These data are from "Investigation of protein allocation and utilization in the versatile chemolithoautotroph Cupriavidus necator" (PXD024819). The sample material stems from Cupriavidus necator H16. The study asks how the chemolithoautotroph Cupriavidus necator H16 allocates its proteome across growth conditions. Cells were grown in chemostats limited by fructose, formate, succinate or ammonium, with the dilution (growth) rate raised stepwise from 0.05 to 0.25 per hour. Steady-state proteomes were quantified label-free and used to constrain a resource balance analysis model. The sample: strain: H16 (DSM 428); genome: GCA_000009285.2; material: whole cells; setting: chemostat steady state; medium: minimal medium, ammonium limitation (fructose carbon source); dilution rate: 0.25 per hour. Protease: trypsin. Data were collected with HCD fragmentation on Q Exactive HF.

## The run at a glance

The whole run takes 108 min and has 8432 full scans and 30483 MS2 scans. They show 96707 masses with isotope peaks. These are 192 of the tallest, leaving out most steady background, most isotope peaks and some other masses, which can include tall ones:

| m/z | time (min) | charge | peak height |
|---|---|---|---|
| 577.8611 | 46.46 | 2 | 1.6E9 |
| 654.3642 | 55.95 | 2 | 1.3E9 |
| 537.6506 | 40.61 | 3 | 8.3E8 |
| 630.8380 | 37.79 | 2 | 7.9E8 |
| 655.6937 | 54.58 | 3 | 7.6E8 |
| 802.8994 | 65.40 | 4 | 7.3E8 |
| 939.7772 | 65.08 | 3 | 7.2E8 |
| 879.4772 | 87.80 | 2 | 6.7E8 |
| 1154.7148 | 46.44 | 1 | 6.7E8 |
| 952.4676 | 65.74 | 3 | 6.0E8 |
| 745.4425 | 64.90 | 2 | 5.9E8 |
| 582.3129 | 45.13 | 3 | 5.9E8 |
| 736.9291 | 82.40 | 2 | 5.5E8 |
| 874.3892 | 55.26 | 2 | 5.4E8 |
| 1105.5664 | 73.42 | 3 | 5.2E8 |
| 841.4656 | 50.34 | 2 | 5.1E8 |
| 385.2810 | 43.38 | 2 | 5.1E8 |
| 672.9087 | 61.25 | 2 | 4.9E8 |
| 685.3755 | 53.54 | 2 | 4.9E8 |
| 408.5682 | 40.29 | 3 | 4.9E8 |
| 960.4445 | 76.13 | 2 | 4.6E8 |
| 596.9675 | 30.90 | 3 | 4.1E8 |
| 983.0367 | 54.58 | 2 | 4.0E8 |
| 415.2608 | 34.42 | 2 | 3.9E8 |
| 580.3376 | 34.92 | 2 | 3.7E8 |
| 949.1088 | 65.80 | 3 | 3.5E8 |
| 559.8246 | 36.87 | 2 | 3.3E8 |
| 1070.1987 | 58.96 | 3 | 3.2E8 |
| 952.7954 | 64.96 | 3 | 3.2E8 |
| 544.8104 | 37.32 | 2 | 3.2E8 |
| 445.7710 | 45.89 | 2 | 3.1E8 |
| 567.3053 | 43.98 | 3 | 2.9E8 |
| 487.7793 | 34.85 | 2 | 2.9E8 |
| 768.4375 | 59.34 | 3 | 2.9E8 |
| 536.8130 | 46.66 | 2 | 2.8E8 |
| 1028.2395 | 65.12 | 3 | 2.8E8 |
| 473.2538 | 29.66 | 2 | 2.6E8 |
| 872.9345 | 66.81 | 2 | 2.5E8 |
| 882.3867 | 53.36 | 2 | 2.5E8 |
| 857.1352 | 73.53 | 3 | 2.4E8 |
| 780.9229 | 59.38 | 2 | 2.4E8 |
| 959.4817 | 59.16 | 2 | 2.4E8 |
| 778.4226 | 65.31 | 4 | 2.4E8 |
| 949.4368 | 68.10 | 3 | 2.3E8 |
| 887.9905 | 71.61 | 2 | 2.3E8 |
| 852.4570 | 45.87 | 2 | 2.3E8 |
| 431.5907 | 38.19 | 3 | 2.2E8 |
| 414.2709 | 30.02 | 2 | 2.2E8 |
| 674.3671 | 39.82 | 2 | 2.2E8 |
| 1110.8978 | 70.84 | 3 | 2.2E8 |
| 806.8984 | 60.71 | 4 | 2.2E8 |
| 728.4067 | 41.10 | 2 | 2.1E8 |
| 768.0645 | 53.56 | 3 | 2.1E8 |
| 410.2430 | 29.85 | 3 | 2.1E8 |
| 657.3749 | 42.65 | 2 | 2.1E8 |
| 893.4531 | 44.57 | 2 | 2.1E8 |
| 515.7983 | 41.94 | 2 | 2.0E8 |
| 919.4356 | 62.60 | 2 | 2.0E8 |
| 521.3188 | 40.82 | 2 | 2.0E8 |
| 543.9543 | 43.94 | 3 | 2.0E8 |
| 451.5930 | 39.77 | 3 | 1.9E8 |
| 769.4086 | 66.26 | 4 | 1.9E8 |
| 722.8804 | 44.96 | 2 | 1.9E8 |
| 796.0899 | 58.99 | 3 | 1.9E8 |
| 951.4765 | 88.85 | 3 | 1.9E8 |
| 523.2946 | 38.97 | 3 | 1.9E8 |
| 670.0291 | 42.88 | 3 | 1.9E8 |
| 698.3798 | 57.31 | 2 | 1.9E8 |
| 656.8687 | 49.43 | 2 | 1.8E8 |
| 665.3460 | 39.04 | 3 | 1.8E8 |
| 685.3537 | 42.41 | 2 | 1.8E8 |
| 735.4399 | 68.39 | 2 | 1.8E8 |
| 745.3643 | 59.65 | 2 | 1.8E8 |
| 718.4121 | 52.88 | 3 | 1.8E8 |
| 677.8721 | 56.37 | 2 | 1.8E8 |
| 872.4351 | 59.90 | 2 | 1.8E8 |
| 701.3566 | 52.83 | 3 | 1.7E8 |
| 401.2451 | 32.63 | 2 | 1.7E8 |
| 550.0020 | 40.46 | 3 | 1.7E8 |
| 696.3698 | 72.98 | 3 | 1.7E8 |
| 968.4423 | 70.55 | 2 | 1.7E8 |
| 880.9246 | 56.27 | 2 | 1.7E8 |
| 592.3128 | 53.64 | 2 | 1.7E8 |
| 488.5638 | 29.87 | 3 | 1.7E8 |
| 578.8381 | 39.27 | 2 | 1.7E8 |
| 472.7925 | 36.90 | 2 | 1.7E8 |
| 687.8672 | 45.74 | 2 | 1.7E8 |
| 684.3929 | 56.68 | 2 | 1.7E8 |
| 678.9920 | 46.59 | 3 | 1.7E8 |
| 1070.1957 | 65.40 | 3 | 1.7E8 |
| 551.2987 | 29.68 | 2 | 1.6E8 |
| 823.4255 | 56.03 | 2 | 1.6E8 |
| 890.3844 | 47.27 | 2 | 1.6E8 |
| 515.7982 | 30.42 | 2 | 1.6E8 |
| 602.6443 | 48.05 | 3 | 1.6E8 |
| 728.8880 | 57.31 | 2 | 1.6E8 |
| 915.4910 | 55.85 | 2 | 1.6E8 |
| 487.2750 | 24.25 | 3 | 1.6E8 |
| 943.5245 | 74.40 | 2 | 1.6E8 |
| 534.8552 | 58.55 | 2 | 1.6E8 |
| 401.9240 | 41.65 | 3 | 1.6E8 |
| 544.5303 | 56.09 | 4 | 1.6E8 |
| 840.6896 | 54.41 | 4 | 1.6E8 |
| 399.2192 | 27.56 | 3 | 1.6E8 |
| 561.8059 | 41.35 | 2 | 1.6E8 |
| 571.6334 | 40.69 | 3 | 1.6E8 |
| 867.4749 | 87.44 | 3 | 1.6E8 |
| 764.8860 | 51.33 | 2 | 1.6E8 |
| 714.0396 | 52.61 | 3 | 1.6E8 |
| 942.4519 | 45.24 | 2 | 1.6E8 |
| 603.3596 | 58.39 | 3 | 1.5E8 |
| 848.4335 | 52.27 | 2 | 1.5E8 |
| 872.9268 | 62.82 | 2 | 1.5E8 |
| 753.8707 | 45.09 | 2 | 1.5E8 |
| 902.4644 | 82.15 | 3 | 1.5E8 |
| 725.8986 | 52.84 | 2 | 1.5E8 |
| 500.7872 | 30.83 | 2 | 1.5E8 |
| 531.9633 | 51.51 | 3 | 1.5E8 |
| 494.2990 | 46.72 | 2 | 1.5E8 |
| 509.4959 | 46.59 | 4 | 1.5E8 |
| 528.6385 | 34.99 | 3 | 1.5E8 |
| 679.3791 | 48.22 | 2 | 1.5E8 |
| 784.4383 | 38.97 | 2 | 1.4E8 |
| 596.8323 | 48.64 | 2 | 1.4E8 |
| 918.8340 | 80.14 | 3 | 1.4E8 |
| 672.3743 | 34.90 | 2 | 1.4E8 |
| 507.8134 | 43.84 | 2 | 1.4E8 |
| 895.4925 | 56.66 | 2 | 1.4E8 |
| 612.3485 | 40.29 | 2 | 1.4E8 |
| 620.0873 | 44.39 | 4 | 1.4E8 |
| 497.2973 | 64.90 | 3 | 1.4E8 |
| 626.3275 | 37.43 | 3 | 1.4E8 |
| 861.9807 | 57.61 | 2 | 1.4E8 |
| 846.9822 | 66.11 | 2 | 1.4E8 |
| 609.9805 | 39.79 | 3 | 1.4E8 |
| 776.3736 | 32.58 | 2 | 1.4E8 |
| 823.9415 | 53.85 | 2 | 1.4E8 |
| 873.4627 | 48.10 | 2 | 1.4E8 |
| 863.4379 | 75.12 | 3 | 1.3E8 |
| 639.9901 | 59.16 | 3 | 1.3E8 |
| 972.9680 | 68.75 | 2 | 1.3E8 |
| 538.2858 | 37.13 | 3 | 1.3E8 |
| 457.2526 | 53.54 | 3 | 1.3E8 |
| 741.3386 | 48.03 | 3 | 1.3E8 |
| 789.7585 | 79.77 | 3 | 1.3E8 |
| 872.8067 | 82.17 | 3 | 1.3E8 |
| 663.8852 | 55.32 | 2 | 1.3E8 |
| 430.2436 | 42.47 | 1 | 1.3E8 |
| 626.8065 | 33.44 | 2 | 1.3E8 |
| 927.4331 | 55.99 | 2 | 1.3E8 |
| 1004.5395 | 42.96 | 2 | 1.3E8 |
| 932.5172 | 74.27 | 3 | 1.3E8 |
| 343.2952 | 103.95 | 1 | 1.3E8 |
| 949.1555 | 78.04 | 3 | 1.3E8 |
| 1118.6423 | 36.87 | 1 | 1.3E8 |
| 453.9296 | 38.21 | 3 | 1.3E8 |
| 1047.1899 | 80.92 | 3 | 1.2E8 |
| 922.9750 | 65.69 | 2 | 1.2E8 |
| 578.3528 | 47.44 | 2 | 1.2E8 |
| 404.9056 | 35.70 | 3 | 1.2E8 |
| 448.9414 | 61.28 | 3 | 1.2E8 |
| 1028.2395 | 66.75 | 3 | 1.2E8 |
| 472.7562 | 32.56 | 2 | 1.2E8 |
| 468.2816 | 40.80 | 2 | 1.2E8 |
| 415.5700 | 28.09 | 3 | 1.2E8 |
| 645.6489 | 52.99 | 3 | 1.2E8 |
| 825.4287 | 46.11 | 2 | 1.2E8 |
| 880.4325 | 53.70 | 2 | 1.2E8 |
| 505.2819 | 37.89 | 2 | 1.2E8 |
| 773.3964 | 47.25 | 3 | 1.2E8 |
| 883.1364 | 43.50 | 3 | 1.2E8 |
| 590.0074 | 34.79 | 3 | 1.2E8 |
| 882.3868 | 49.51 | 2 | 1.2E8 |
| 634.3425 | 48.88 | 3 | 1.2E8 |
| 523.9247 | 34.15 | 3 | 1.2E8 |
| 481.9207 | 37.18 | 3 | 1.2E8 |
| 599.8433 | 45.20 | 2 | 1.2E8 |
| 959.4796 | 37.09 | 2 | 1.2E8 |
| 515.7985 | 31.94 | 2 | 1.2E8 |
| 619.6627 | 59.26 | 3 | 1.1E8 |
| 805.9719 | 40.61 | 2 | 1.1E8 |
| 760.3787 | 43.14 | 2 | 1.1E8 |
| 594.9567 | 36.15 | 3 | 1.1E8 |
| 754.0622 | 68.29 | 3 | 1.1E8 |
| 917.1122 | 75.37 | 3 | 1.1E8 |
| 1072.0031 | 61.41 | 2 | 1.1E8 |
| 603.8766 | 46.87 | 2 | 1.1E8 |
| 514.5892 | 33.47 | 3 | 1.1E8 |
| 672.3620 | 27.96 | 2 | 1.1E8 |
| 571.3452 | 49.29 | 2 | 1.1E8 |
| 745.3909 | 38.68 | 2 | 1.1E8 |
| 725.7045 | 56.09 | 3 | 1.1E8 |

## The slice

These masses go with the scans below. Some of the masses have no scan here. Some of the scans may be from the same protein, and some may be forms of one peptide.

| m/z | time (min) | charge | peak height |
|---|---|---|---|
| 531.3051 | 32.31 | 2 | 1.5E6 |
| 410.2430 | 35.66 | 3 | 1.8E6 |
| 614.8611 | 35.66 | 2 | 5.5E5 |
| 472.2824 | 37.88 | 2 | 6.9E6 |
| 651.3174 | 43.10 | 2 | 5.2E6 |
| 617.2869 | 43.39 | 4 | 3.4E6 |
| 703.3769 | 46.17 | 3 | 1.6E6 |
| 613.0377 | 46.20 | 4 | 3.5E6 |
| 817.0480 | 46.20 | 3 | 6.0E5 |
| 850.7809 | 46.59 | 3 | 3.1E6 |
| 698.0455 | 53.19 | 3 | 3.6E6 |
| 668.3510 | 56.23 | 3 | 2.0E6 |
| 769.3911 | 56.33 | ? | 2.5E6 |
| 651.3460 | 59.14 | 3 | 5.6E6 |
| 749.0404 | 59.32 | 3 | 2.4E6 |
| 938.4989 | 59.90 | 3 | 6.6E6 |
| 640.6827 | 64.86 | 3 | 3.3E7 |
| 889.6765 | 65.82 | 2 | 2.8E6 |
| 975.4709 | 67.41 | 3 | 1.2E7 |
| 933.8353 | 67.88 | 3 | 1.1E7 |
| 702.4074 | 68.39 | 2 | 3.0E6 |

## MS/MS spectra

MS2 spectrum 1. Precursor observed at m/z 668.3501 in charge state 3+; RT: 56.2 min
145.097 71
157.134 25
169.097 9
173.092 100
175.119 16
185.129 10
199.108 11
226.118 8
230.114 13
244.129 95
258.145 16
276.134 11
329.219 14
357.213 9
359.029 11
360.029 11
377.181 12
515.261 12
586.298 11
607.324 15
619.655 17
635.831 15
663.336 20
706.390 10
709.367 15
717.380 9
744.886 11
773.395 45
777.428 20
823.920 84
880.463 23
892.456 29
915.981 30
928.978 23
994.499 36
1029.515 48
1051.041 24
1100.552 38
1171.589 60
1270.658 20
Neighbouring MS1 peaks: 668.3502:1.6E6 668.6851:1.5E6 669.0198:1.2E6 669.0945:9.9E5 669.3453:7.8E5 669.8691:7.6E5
Marked peaks: a2+ = 145.097, int. AI-CO = 157.134, b2+ = 173.092, y1+ = 175.119, int. AI = 185.129, b3-H2O+ = 226.118, int. TGA = 230.114, b3+ = 244.129, int. AVS = 258.145, int. GAF = 276.134, a4+ = 329.219, b4+ = 357.213, int. TGAF = 377.181, y9++ = 515.261, y11++ = 586.298, y5+ = 607.324, y12++ = 635.831, y6+ = 706.390, y13++ = 709.367, y14++ = 744.886, y15++ = 773.395, y7+ = 777.428, y16++ = 823.920, y17++ = 880.463, y8+ = 892.456, y18++ = 915.981, y9+ = 1029.515, y10+ = 1100.552, y11+ = 1171.589, y12+ = 1270.658
Interpretation: TAAITGAFVAAHDAVSTMLR
Certainty: 0.75
Could also be: TAAITGAFVAAHDAVATM(+15.99)LR (confidence 0.25)
Another sequence also explains some of the peaks.
Source protein: Ribonuclease PH (rph, Q0KD27), if the peptide is right

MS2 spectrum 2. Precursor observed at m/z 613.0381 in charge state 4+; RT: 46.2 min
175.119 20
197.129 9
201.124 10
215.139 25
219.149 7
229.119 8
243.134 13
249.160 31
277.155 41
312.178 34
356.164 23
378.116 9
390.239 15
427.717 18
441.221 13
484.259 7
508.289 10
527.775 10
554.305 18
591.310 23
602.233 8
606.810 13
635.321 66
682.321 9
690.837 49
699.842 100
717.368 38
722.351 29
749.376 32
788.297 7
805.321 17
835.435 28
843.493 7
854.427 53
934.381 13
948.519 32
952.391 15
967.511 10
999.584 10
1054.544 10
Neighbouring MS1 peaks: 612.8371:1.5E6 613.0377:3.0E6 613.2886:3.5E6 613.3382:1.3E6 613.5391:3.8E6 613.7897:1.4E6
Marked peaks: y1+ = 175.119, int. SI = 201.124, a2+ = 215.139, int. VE = 229.119, b2+ = 243.134, int. YL-CO = 249.160, int. YL = 277.155, y2+ = 312.178, b3-H2O+ = 356.164, int. MMD = 378.116, y6++ = 427.717, y3+ = 441.221, y7++ = 484.259, y8++ = 527.775, y4+ = 554.305, b5-H2O+ = 602.233, y10++ = 606.810, y11++ = 635.321, y12-H2O++ = 690.837, y12++ = 699.842, y5+ = 717.368, y13++ = 749.376, b7-NH3+ = 788.297, b7+ = 805.321, y6+ = 854.427, b8-H2O+ = 934.381, b8+ = 952.391, y7+ = 967.511, y8+ = 1054.544
Interpretation: ELMMDANFVEGGTSIHYLEHR
Certainty: 0.99
Source protein: Biotin carboxylase (accC2, Q0K6X4)

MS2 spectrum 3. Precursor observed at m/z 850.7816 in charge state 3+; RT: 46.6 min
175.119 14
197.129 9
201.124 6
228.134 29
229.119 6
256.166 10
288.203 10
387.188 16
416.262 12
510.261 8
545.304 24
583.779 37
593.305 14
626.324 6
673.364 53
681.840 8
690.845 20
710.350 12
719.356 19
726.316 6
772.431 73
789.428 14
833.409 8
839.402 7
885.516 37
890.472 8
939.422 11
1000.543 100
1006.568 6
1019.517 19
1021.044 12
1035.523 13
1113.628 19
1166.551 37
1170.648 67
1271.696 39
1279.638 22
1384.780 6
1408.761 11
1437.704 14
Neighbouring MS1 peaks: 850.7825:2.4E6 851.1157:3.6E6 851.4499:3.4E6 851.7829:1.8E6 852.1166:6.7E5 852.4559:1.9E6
Marked peaks: y1+ = 175.119, int. PV = 197.129, int. VT = 201.124, b2+ = 228.134, int. VE = 229.119, y2+ = 288.203, int. TGID = 387.188, y3+ = 416.262, b9++ = 510.261, y4+ = 545.304, b10++ = 583.779, b5+ = 593.305, y5+ = 673.364, b12-H2O++ = 681.840, b12++ = 690.845, b13-H2O++ = 710.350, b13++ = 719.356, y6+ = 772.431, b7+ = 789.428, b15++ = 833.409, y7+ = 885.516, b8+ = 890.472, y8+ = 1000.543, b9+ = 1019.517, y9+ = 1113.628, b10+ = 1166.551, y10+ = 1170.648, y11+ = 1271.696, b11+ = 1279.638, y12+ = 1384.780, b13+ = 1437.704
Interpretation: VQVEHPVTEM(+15.99)ITGIDIVQEQIR
Certainty: 0.99
Source protein: Biotin carboxylase (accC2, Q0K6X4)

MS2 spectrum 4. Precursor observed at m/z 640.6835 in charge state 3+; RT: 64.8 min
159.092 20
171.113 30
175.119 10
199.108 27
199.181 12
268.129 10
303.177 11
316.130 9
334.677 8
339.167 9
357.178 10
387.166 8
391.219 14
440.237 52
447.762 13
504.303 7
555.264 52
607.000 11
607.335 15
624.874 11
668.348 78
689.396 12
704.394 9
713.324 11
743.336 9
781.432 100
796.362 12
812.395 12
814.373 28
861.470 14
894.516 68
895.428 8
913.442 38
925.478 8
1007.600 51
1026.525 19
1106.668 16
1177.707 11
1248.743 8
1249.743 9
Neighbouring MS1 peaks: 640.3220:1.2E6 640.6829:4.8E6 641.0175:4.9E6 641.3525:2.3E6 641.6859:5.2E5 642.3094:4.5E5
Marked peaks: imm. W = 159.092, a2+ = 171.113, y1+ = 175.119, b2+ = 199.108, b3-H2O+ = 268.129, y2+ = 303.177, int. WE = 316.130, y5++ = 334.677, b4-H2O+ = 339.167, b4+ = 357.178, int. AWE = 387.166, y6++ = 391.219, y3+ = 440.237, y7++ = 447.762, y8++ = 504.303, y4+ = 555.264, y16+++ = 607.000, y16+++ isotope = 607.335, y11++ = 624.874, y5+ = 668.348, y12++ = 689.396, b7+ = 743.336, y6+ = 781.432, b8-H2O+ = 796.362, b8+ = 814.373, y15++ = 861.470, y7+ = 894.516, b9-H2O+ = 895.428, b9+ = 913.442, y8+ = 1007.600, b10+ = 1026.525, y9+ = 1106.668, y10+ = 1177.707, y11+ = 1248.743, y11+ isotope = 1249.743
Interpretation: TPSAWEAAVLILIDHQR
Certainty: 0.98
Source protein: Amidase related to nicotinamidase,Isochorismatase family (H16_A2496, Q0K8T7)

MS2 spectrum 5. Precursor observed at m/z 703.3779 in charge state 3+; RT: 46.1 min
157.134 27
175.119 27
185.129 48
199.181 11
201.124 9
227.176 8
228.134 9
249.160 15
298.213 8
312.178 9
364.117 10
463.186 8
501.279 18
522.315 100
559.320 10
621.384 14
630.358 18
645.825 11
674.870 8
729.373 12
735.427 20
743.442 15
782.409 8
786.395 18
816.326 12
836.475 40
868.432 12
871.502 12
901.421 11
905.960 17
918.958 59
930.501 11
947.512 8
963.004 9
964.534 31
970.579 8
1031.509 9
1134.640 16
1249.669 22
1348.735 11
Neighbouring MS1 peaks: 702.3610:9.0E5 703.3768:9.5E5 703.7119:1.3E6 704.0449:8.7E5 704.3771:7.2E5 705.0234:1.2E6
Marked peaks: a2+ = 157.134, y1+ = 175.119, b2+ = 185.129, int. LS = 201.124, b3+ = 298.213, y2+ = 312.178, int. SEM(+15.99) = 364.117, int. SEM(+15.99)V = 463.186, y4+ = 522.315, y5+ = 621.384, y12++ = 674.870, y6+ = 735.427, y7+ = 836.475, y16++ = 905.960, y8-NH3+ = 947.512, y8+ = 964.534, b10+ = 1031.509, y10+ = 1134.640, y11+ = 1249.669, y12+ = 1348.735
Interpretation: IALSEM(+15.99)VVDGIQTNVPLHR
Certainty: 0.99
Source protein: Biotin carboxylase (accC2, Q0K6X4)

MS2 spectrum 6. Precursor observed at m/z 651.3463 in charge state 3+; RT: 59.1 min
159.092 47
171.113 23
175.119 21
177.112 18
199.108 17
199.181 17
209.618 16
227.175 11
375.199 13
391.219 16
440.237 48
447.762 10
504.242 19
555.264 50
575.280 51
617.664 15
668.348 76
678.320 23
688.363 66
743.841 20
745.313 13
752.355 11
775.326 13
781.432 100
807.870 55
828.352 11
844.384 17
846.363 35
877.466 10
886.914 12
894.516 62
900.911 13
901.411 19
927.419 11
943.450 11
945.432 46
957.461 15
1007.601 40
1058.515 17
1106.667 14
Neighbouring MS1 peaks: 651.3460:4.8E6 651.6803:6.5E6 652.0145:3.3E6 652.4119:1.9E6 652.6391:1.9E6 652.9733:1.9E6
Compared with scan 4, the neutral mass is about 31.99 Da heavier. Shared peaks include that scan's y4+, y5+, y6+, y6++, y7+, y7++, y8+ and y9+. Moved by the same mass, divided by the ion's charge: that scan's b7+ to 775.326, b8+ to 846.363, b9+ to 945.432, b10+ to 1058.515, y15++ to 877.466.
Marked peaks: imm. W = 159.092, a2+ = 171.113, y1+ = 175.119, b2+ = 199.108, int. LI-CO = 199.181, int. LI = 227.175, y6++ = 391.219, y3+ = 440.237, y7++ = 447.762, y4+ = 555.264, y16+++ = 617.664, y5+ = 668.348, b7+ = 775.326, y6+ = 781.432, b8-H2O+ = 828.352, b8+ = 846.363, y15++ = 877.466, y7+ = 894.516, b9-H2O+ = 927.419, b9+ = 945.432, y8+ = 1007.601, b10+ = 1058.515, y9+ = 1106.667
Interpretation: TPSAW(+31.99)EAAVLILIDHQR
Certainty: 0.80
Source protein: Amidase related to nicotinamidase,Isochorismatase family (H16_A2496, Q0K8T7), if the peptide is right

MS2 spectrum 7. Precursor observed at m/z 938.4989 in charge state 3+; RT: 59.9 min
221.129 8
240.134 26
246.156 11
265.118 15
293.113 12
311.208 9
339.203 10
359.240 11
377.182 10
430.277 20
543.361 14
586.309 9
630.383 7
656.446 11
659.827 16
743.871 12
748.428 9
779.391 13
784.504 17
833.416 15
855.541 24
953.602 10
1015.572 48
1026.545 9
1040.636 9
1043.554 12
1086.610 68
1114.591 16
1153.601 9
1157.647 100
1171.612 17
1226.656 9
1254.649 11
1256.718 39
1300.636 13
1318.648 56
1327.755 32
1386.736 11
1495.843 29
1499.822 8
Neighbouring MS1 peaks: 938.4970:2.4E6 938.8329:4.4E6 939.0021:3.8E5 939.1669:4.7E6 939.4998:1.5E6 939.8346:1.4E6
Marked peaks: int. PAA = 240.134, y2+ = 246.156, a2+ = 265.118, b2+ = 293.113, int. PLAG = 339.203, y3+ = 359.240, y4+ = 430.277, y5+ = 543.361, b11++ = 586.309, y6+ = 656.446, b12++ = 659.827, b14++ = 743.871, y15++ = 748.428, b15++ = 779.391, y7+ = 784.504, b7+ = 833.416, y8+ = 855.541, y9+ = 1015.572, b9+ = 1043.554, y10+ = 1086.610, b10+ = 1114.591, b11-H2O+ = 1153.601, y11+ = 1157.647, b11+ = 1171.612, b12-CH4SO+ = 1254.649, y12+ = 1256.718, b12-H2O+ = 1300.636, b12+ = 1318.648, y13+ = 1327.755, y15+ = 1495.843
Interpretation: EYVDGRLPLAGM(+15.99)PAAVAAC(+57.02)AQLLALAR
Certainty: 0.99
Source protein: Amidase related to nicotinamidase,Isochorismatase family (H16_A2496, Q0K8T7)

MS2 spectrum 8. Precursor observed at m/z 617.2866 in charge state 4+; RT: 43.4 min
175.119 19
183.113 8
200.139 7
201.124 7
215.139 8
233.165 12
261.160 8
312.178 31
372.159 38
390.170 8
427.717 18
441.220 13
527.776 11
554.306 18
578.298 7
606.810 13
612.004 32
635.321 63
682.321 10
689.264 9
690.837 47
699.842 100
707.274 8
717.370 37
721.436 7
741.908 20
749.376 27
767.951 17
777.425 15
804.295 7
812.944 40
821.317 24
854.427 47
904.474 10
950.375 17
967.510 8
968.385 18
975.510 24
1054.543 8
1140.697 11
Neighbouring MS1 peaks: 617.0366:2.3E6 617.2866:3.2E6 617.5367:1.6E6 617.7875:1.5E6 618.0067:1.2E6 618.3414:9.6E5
Marked peaks: y1+ = 175.119, int. SI-H2O = 183.113, int. SI = 201.124, a2+ = 215.139, y2+ = 312.178, b3-H2O+ = 372.159, b3+ = 390.170, y6++ = 427.717, y3+ = 441.220, y8++ = 527.776, y4+ = 554.306, y9++ = 578.298, y10++ = 606.810, y11++ = 635.321, b6-H2O+ = 689.264, y12-H2O++ = 690.837, y12++ = 699.842, b6+ = 707.274, y5+ = 717.370, y13++ = 749.376, b7-NH3+ = 804.295, b7+ = 821.317, y6+ = 854.427, b8-H2O+ = 950.375, y7+ = 967.510, b8+ = 968.385, y8+ = 1054.543
Interpretation: ELM(+15.99)MDANFVEGGTSIHYLEHR selected as M+1
Certainty: 0.98
Source protein: Biotin carboxylase (accC2, Q0K6X4)

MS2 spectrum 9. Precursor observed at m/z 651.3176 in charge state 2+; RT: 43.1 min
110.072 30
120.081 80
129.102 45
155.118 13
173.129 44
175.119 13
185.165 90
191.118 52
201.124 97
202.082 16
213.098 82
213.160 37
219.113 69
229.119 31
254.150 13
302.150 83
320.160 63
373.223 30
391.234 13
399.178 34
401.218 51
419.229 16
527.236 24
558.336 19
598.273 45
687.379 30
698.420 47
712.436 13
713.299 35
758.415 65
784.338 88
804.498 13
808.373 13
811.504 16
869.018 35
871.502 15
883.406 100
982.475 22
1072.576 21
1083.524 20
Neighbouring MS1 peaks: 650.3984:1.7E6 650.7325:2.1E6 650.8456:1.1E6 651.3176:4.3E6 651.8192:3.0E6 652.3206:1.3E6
Marked peaks: imm. H = 110.072, imm. F = 120.081, int. TV-CO = 173.129, a2+ = 191.118, int. TV = 201.124, y2+ = 213.098, b2+ = 219.113, b3-H2O+ = 302.150, b3+ = 320.160, a4+ = 391.234, y3+ = 399.178, b4-H2O+ = 401.218, b4+ = 419.229, y5+ = 527.236, y6+ = 598.273, y7+ = 713.299, y8+ = 784.338, y9+ = 883.406, y10+ = 982.475, y11+ = 1083.524
Interpretation: FATVVADAGAWHG
Certainty: 0.99
Source protein: Amidase related to nicotinamidase,Isochorismatase family (H16_A2496, Q0K8T7)

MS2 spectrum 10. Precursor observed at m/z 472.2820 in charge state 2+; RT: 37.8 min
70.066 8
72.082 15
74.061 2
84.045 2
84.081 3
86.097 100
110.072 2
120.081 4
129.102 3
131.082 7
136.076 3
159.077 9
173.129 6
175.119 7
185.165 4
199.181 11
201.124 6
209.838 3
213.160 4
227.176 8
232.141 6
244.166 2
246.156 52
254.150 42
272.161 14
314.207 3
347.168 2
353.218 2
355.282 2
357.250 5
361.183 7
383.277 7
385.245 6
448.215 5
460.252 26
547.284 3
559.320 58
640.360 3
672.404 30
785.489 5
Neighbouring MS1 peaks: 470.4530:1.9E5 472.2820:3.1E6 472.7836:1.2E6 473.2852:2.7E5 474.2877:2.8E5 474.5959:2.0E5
Marked peaks: imm. V = 72.082, imm. L/I = 86.097, a2+ = 131.082, b2+ = 159.077, int. SL-CO = 173.129, y1+ = 175.119, int. LV-CO = 185.165, int. LL-CO = 199.181, int. SL = 201.124, int. LV = 213.160, int. LL = 227.176, a3+ = 244.166, y2+ = 246.156, b3-H2O+ = 254.150, b3+ = 272.161, int. SLL = 314.207, a4+ = 357.250, y3+ = 361.183, b4+ = 385.245, y4+ = 460.252, y5+ = 559.320, y6+ = 672.404, y7+ = 785.489
Interpretation: ASLLVVDAR
Certainty: 0.99
Source protein: Sulfurtransferase (sseA, Q0K855)

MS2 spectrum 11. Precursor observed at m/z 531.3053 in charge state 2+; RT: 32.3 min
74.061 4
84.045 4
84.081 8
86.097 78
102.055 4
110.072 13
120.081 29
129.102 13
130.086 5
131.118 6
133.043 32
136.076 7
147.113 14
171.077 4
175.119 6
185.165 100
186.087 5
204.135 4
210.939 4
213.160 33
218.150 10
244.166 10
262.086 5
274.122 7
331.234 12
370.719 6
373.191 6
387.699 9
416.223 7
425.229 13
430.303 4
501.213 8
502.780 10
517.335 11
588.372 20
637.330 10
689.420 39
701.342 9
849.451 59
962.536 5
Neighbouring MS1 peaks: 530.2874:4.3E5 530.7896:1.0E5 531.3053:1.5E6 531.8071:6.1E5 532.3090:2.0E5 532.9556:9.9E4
Marked peaks: imm. T = 74.061, imm. K-NH3 = 84.081, imm. L/I = 86.097, y1-H2O+ = 129.102, y1-NH3+ = 130.086, imm. C(cam) = 133.043, y1+ = 147.113, a2+ = 185.165, b2+ = 213.160, y2+ = 218.150, int. C(+57.02)T = 262.086, int. LC(+57.02) = 274.122, y3+ = 331.234, b3+ = 373.191, y8-H2O++ = 416.223, y8++ = 425.229, y4+ = 430.303, y5+ = 517.335, y6+ = 588.372, y7+ = 689.420, y8+ = 849.451, y9+ = 962.536
Interpretation: VLC(+57.02)TASVLAK
Certainty: 0.99
Source protein: Ribonuclease PH (rph, Q0KD27)

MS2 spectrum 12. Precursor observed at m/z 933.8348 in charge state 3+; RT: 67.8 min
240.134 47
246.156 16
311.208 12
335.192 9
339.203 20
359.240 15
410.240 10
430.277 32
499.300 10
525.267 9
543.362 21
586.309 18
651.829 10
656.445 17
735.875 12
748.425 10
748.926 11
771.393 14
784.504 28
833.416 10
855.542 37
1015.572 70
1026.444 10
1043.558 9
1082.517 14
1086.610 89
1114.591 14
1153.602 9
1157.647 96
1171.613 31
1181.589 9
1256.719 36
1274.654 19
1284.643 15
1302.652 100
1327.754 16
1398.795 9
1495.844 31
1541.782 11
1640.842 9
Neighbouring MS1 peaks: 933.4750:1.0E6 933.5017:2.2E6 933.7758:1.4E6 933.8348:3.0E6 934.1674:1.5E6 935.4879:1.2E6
Marked peaks: int. PAA = 240.134, y2+ = 246.156, int. PLAG = 339.203, y3+ = 359.240, int. PAAVA = 410.240, y4+ = 430.277, y5+ = 543.362, b11++ = 586.309, b12++ = 651.829, y6+ = 656.445, b14++ = 735.875, y15++ = 748.425, y15++ isotope = 748.926, b15++ = 771.393, y7+ = 784.504, b7+ = 833.416, y8+ = 855.542, y9+ = 1015.572, b9+ = 1043.558, y10+ = 1086.610, b10+ = 1114.591, b11-H2O+ = 1153.602, y11+ = 1157.647, b11+ = 1171.613, y12+ = 1256.719, a12+ = 1274.654, b12-H2O+ = 1284.643, b12+ = 1302.652, y13+ = 1327.754, y14+ = 1398.795, y15+ = 1495.844, b15+ = 1541.782, b16+ = 1640.842
Interpretation: EYVDGRLPLAGMPAAVAAC(+57.02)AQLLALAR selected as M+2
Certainty: 0.99
Source protein: Amidase related to nicotinamidase,Isochorismatase family (H16_A2496, Q0K8T7)

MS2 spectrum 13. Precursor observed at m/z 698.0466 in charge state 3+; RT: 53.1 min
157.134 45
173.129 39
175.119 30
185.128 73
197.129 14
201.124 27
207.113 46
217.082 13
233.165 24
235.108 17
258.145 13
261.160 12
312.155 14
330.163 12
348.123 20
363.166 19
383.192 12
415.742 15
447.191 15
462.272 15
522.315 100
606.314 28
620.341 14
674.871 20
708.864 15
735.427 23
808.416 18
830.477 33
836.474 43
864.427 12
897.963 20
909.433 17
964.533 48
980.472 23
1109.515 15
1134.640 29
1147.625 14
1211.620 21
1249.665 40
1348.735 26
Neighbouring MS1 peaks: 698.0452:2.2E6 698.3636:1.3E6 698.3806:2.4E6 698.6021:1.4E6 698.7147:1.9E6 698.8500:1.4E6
Against scan 5, the neutral mass is about 15.99 Da lighter. The peaks in common include that scan's y4+, y6+, y7+, y8+, y10+, y11+, y12+ and y12++. Shifted by that mass, divided by the ion's charge: scan 5's y16++ to 897.963.
Marked peaks: a2+ = 157.134, int. LS-CO = 173.129, y1+ = 175.119, b2+ = 185.128, int. VP = 197.129, int. LS = 201.124, int. SE = 217.082, int. LSE-H2O = 312.155, int. LSE = 330.163, int. SEM = 348.123, int. SEMV = 447.191, y4+ = 522.315, y12++ = 674.871, y6+ = 735.427, y7+ = 836.474, y16++ = 897.963, y8+ = 964.533, y10+ = 1134.640, y11+ = 1249.665, y12+ = 1348.735
Interpretation: IALSEMVVDGIQTNVPLHR
Certainty: 0.99
Source protein: Biotin carboxylase (accC2, Q0K6X4)

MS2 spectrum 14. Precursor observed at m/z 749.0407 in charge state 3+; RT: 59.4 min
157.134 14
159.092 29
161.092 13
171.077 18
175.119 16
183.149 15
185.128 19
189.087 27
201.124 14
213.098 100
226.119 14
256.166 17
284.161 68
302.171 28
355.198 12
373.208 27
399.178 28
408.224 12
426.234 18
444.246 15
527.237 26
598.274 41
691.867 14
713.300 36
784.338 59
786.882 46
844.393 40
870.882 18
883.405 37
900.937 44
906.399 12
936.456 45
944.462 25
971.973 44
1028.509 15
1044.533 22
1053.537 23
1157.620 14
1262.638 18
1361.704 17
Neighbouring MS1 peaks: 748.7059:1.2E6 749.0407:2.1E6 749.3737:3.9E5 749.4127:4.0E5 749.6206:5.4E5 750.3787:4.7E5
Marked peaks: int. LA-CO = 157.134, imm. W = 159.092, a2+ = 161.092, b2-H2O+ = 171.077, int. LA = 185.128, b2+ = 189.087, int. TV = 201.124, y2+ = 213.098, int. LAA = 256.166, b3-H2O+ = 284.161, b3+ = 302.171, b4-H2O+ = 355.198, b4+ = 373.208, y3+ = 399.178, b5-H2O+ = 426.234, b5+ = 444.246, y5+ = 527.237, y6+ = 598.274, y7+ = 713.300, y8+ = 784.338, y15++ = 786.882, y16++ = 844.393, y9+ = 883.405, y17++ = 900.937, y18++ = 936.456, y19++ = 971.973, y20++ = 1028.509, b12+ = 1262.638, b13+ = 1361.704
Interpretation: STLAALN(+0.98)DRFATVVADAGAWHG selected as M+1
Certainty: 0.90
Source protein: Amidase related to nicotinamidase,Isochorismatase family (H16_A2496, Q0K8T7)

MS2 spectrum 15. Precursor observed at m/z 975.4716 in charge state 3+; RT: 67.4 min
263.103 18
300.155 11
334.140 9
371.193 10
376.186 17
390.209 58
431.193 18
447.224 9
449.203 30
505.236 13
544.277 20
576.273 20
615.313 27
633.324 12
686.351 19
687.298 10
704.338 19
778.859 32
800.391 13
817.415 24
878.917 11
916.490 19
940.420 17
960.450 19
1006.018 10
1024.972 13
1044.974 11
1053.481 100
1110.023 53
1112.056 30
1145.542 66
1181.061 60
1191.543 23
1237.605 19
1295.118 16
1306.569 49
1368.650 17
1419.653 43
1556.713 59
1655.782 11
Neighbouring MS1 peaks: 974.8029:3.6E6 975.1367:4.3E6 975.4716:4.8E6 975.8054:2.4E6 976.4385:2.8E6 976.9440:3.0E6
Marked peaks: int. FD = 263.103, int. DLA = 300.155, int. DLAA = 371.193, int. FDL = 376.186, y4+ = 390.209, b4-H2O+ = 431.193, int. FDLA = 447.224, b4+ = 449.203, y5+ = 505.236, b5-H2O+ = 544.277, y6+ = 576.273, b6-H2O+ = 615.313, b6+ = 633.324, b7-H2O+ = 686.351, y7+ = 704.338, y14++ = 778.859, y8-NH3+ = 800.391, y8+ = 817.415, y16++ = 878.917, y9+ = 916.490, y17++ = 960.450, y18++ = 1024.972, y19-NH3++ = 1044.974, y21++ = 1145.542, y22++ = 1181.061, y11+ = 1191.543, y23++ = 1237.605, y24++ = 1295.118, y12+ = 1306.569, y25++ = 1368.650, y13+ = 1419.653, y14+ = 1556.713, y15+ = 1655.782
Interpretation: SVFDLAALGEYTVHLDC(+57.02)DVLQADGGTR selected as M+2
Certainty: 0.99
Source protein: Ribonuclease PH (rph, Q0KD27)

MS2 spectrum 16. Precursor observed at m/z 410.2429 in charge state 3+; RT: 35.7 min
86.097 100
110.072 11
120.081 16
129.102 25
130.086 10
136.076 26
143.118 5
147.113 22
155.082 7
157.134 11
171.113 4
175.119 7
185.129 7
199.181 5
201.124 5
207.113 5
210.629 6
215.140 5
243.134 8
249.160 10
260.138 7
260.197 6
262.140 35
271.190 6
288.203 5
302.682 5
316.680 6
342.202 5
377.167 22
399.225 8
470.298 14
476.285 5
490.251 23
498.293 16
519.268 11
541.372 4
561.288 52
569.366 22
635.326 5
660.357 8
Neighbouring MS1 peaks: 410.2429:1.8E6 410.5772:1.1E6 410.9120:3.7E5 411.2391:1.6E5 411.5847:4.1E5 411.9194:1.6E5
Marked peaks: imm. L/I = 86.097, y1-H2O+ = 129.102, y1-NH3+ = 130.086, int. VA-CO = 143.118, y1+ = 147.113, int. AL-CO = 157.134, int. VA = 171.113, int. AL = 185.129, int. LE-CO = 215.140, int. LE = 243.134, y2+ = 262.140, int. LEV = 342.202, y3+ = 377.167, int. EVVA = 399.225, b4+ = 470.298, y4+ = 490.251, a5+ = 541.372, y5+ = 561.288, b5+ = 569.366, y6+ = 660.357
Interpretation: VKLEVVALDDK
Certainty: 0.99
Source protein: ABC-type transporter, periplasmic component: HAAT family (H16_B2041, Q0JZK1)

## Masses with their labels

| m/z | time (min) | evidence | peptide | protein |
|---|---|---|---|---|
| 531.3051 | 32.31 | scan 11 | VLC(+57.02)TASVLAK | rph |
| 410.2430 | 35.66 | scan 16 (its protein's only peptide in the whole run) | VKLEVVALDDK | ABC-type transporter, periplasmic component: HAAT family (Q0JZK1) (rests on one peptide) |
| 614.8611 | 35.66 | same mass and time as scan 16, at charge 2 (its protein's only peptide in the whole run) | VKLEVVALDDK | ABC-type transporter, periplasmic component: HAAT family (Q0JZK1) (rests on one peptide) |
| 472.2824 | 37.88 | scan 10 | ASLLVVDAR | sseA |
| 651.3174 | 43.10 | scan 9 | FATVVADAGAWHG | Amidase related to nicotinamidase,Isochorismatase family (Q0K8T7) |
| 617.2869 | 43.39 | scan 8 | ELM(+15.99)MDANFVEGGTSIHYLEHR selected as M+1 | accC2 |
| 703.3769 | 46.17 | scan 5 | IALSEM(+15.99)VVDGIQTNVPLHR | accC2 |
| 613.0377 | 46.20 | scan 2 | ELMMDANFVEGGTSIHYLEHR | accC2 |
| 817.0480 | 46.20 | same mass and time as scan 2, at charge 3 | ELMMDANFVEGGTSIHYLEHR | accC2 |
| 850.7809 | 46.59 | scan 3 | VQVEHPVTEM(+15.99)ITGIDIVQEQIR | accC2 |
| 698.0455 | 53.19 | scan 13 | IALSEMVVDGIQTNVPLHR | accC2 |
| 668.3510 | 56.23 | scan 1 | TAAITGAFVAAHDAVSTMLR (uncertain) | rph, if the peptide is right |
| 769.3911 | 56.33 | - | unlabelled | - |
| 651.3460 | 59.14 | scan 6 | TPSAW(+31.99)EAAVLILIDHQR (uncertain) | Amidase related to nicotinamidase,Isochorismatase family (Q0K8T7), if the peptide is right |
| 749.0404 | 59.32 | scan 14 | STLAALN(+0.98)DRFATVVADAGAWHG selected as M+1 | Amidase related to nicotinamidase,Isochorismatase family (Q0K8T7) |
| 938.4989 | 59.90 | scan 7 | EYVDGRLPLAGM(+15.99)PAAVAAC(+57.02)AQLLALAR | Amidase related to nicotinamidase,Isochorismatase family (Q0K8T7) |
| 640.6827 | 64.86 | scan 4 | TPSAWEAAVLILIDHQR | Amidase related to nicotinamidase,Isochorismatase family (Q0K8T7) |
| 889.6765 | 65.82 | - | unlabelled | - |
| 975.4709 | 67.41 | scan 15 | SVFDLAALGEYTVHLDC(+57.02)DVLQADGGTR selected as M+2 | rph |
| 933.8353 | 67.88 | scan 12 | EYVDGRLPLAGMPAAVAAC(+57.02)AQLLALAR selected as M+2 | Amidase related to nicotinamidase,Isochorismatase family (Q0K8T7) |
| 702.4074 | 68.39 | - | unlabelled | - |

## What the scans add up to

- Scans 2, 3, 5, 8 and 13: 3 peptides of Biotin carboxylase (accC2, Q0K6X4). These scans cover residues 293-314 and 404-443 of its 450 residues.
- Scans 4, 7, 9, 12 and 14: 4 peptides of Amidase related to nicotinamidase,Isochorismatase family (H16_A2496, Q0K8T7). These scans cover residues 16-59 and 180-201 of its 201 residues. Scan 6 may belong here too.
- Scans 11 and 15: 2 peptides of Ribonuclease PH (rph, Q0KD27). These scans cover residues 37-46 and 100-126 of its 239 residues. Scan 1 may belong here too.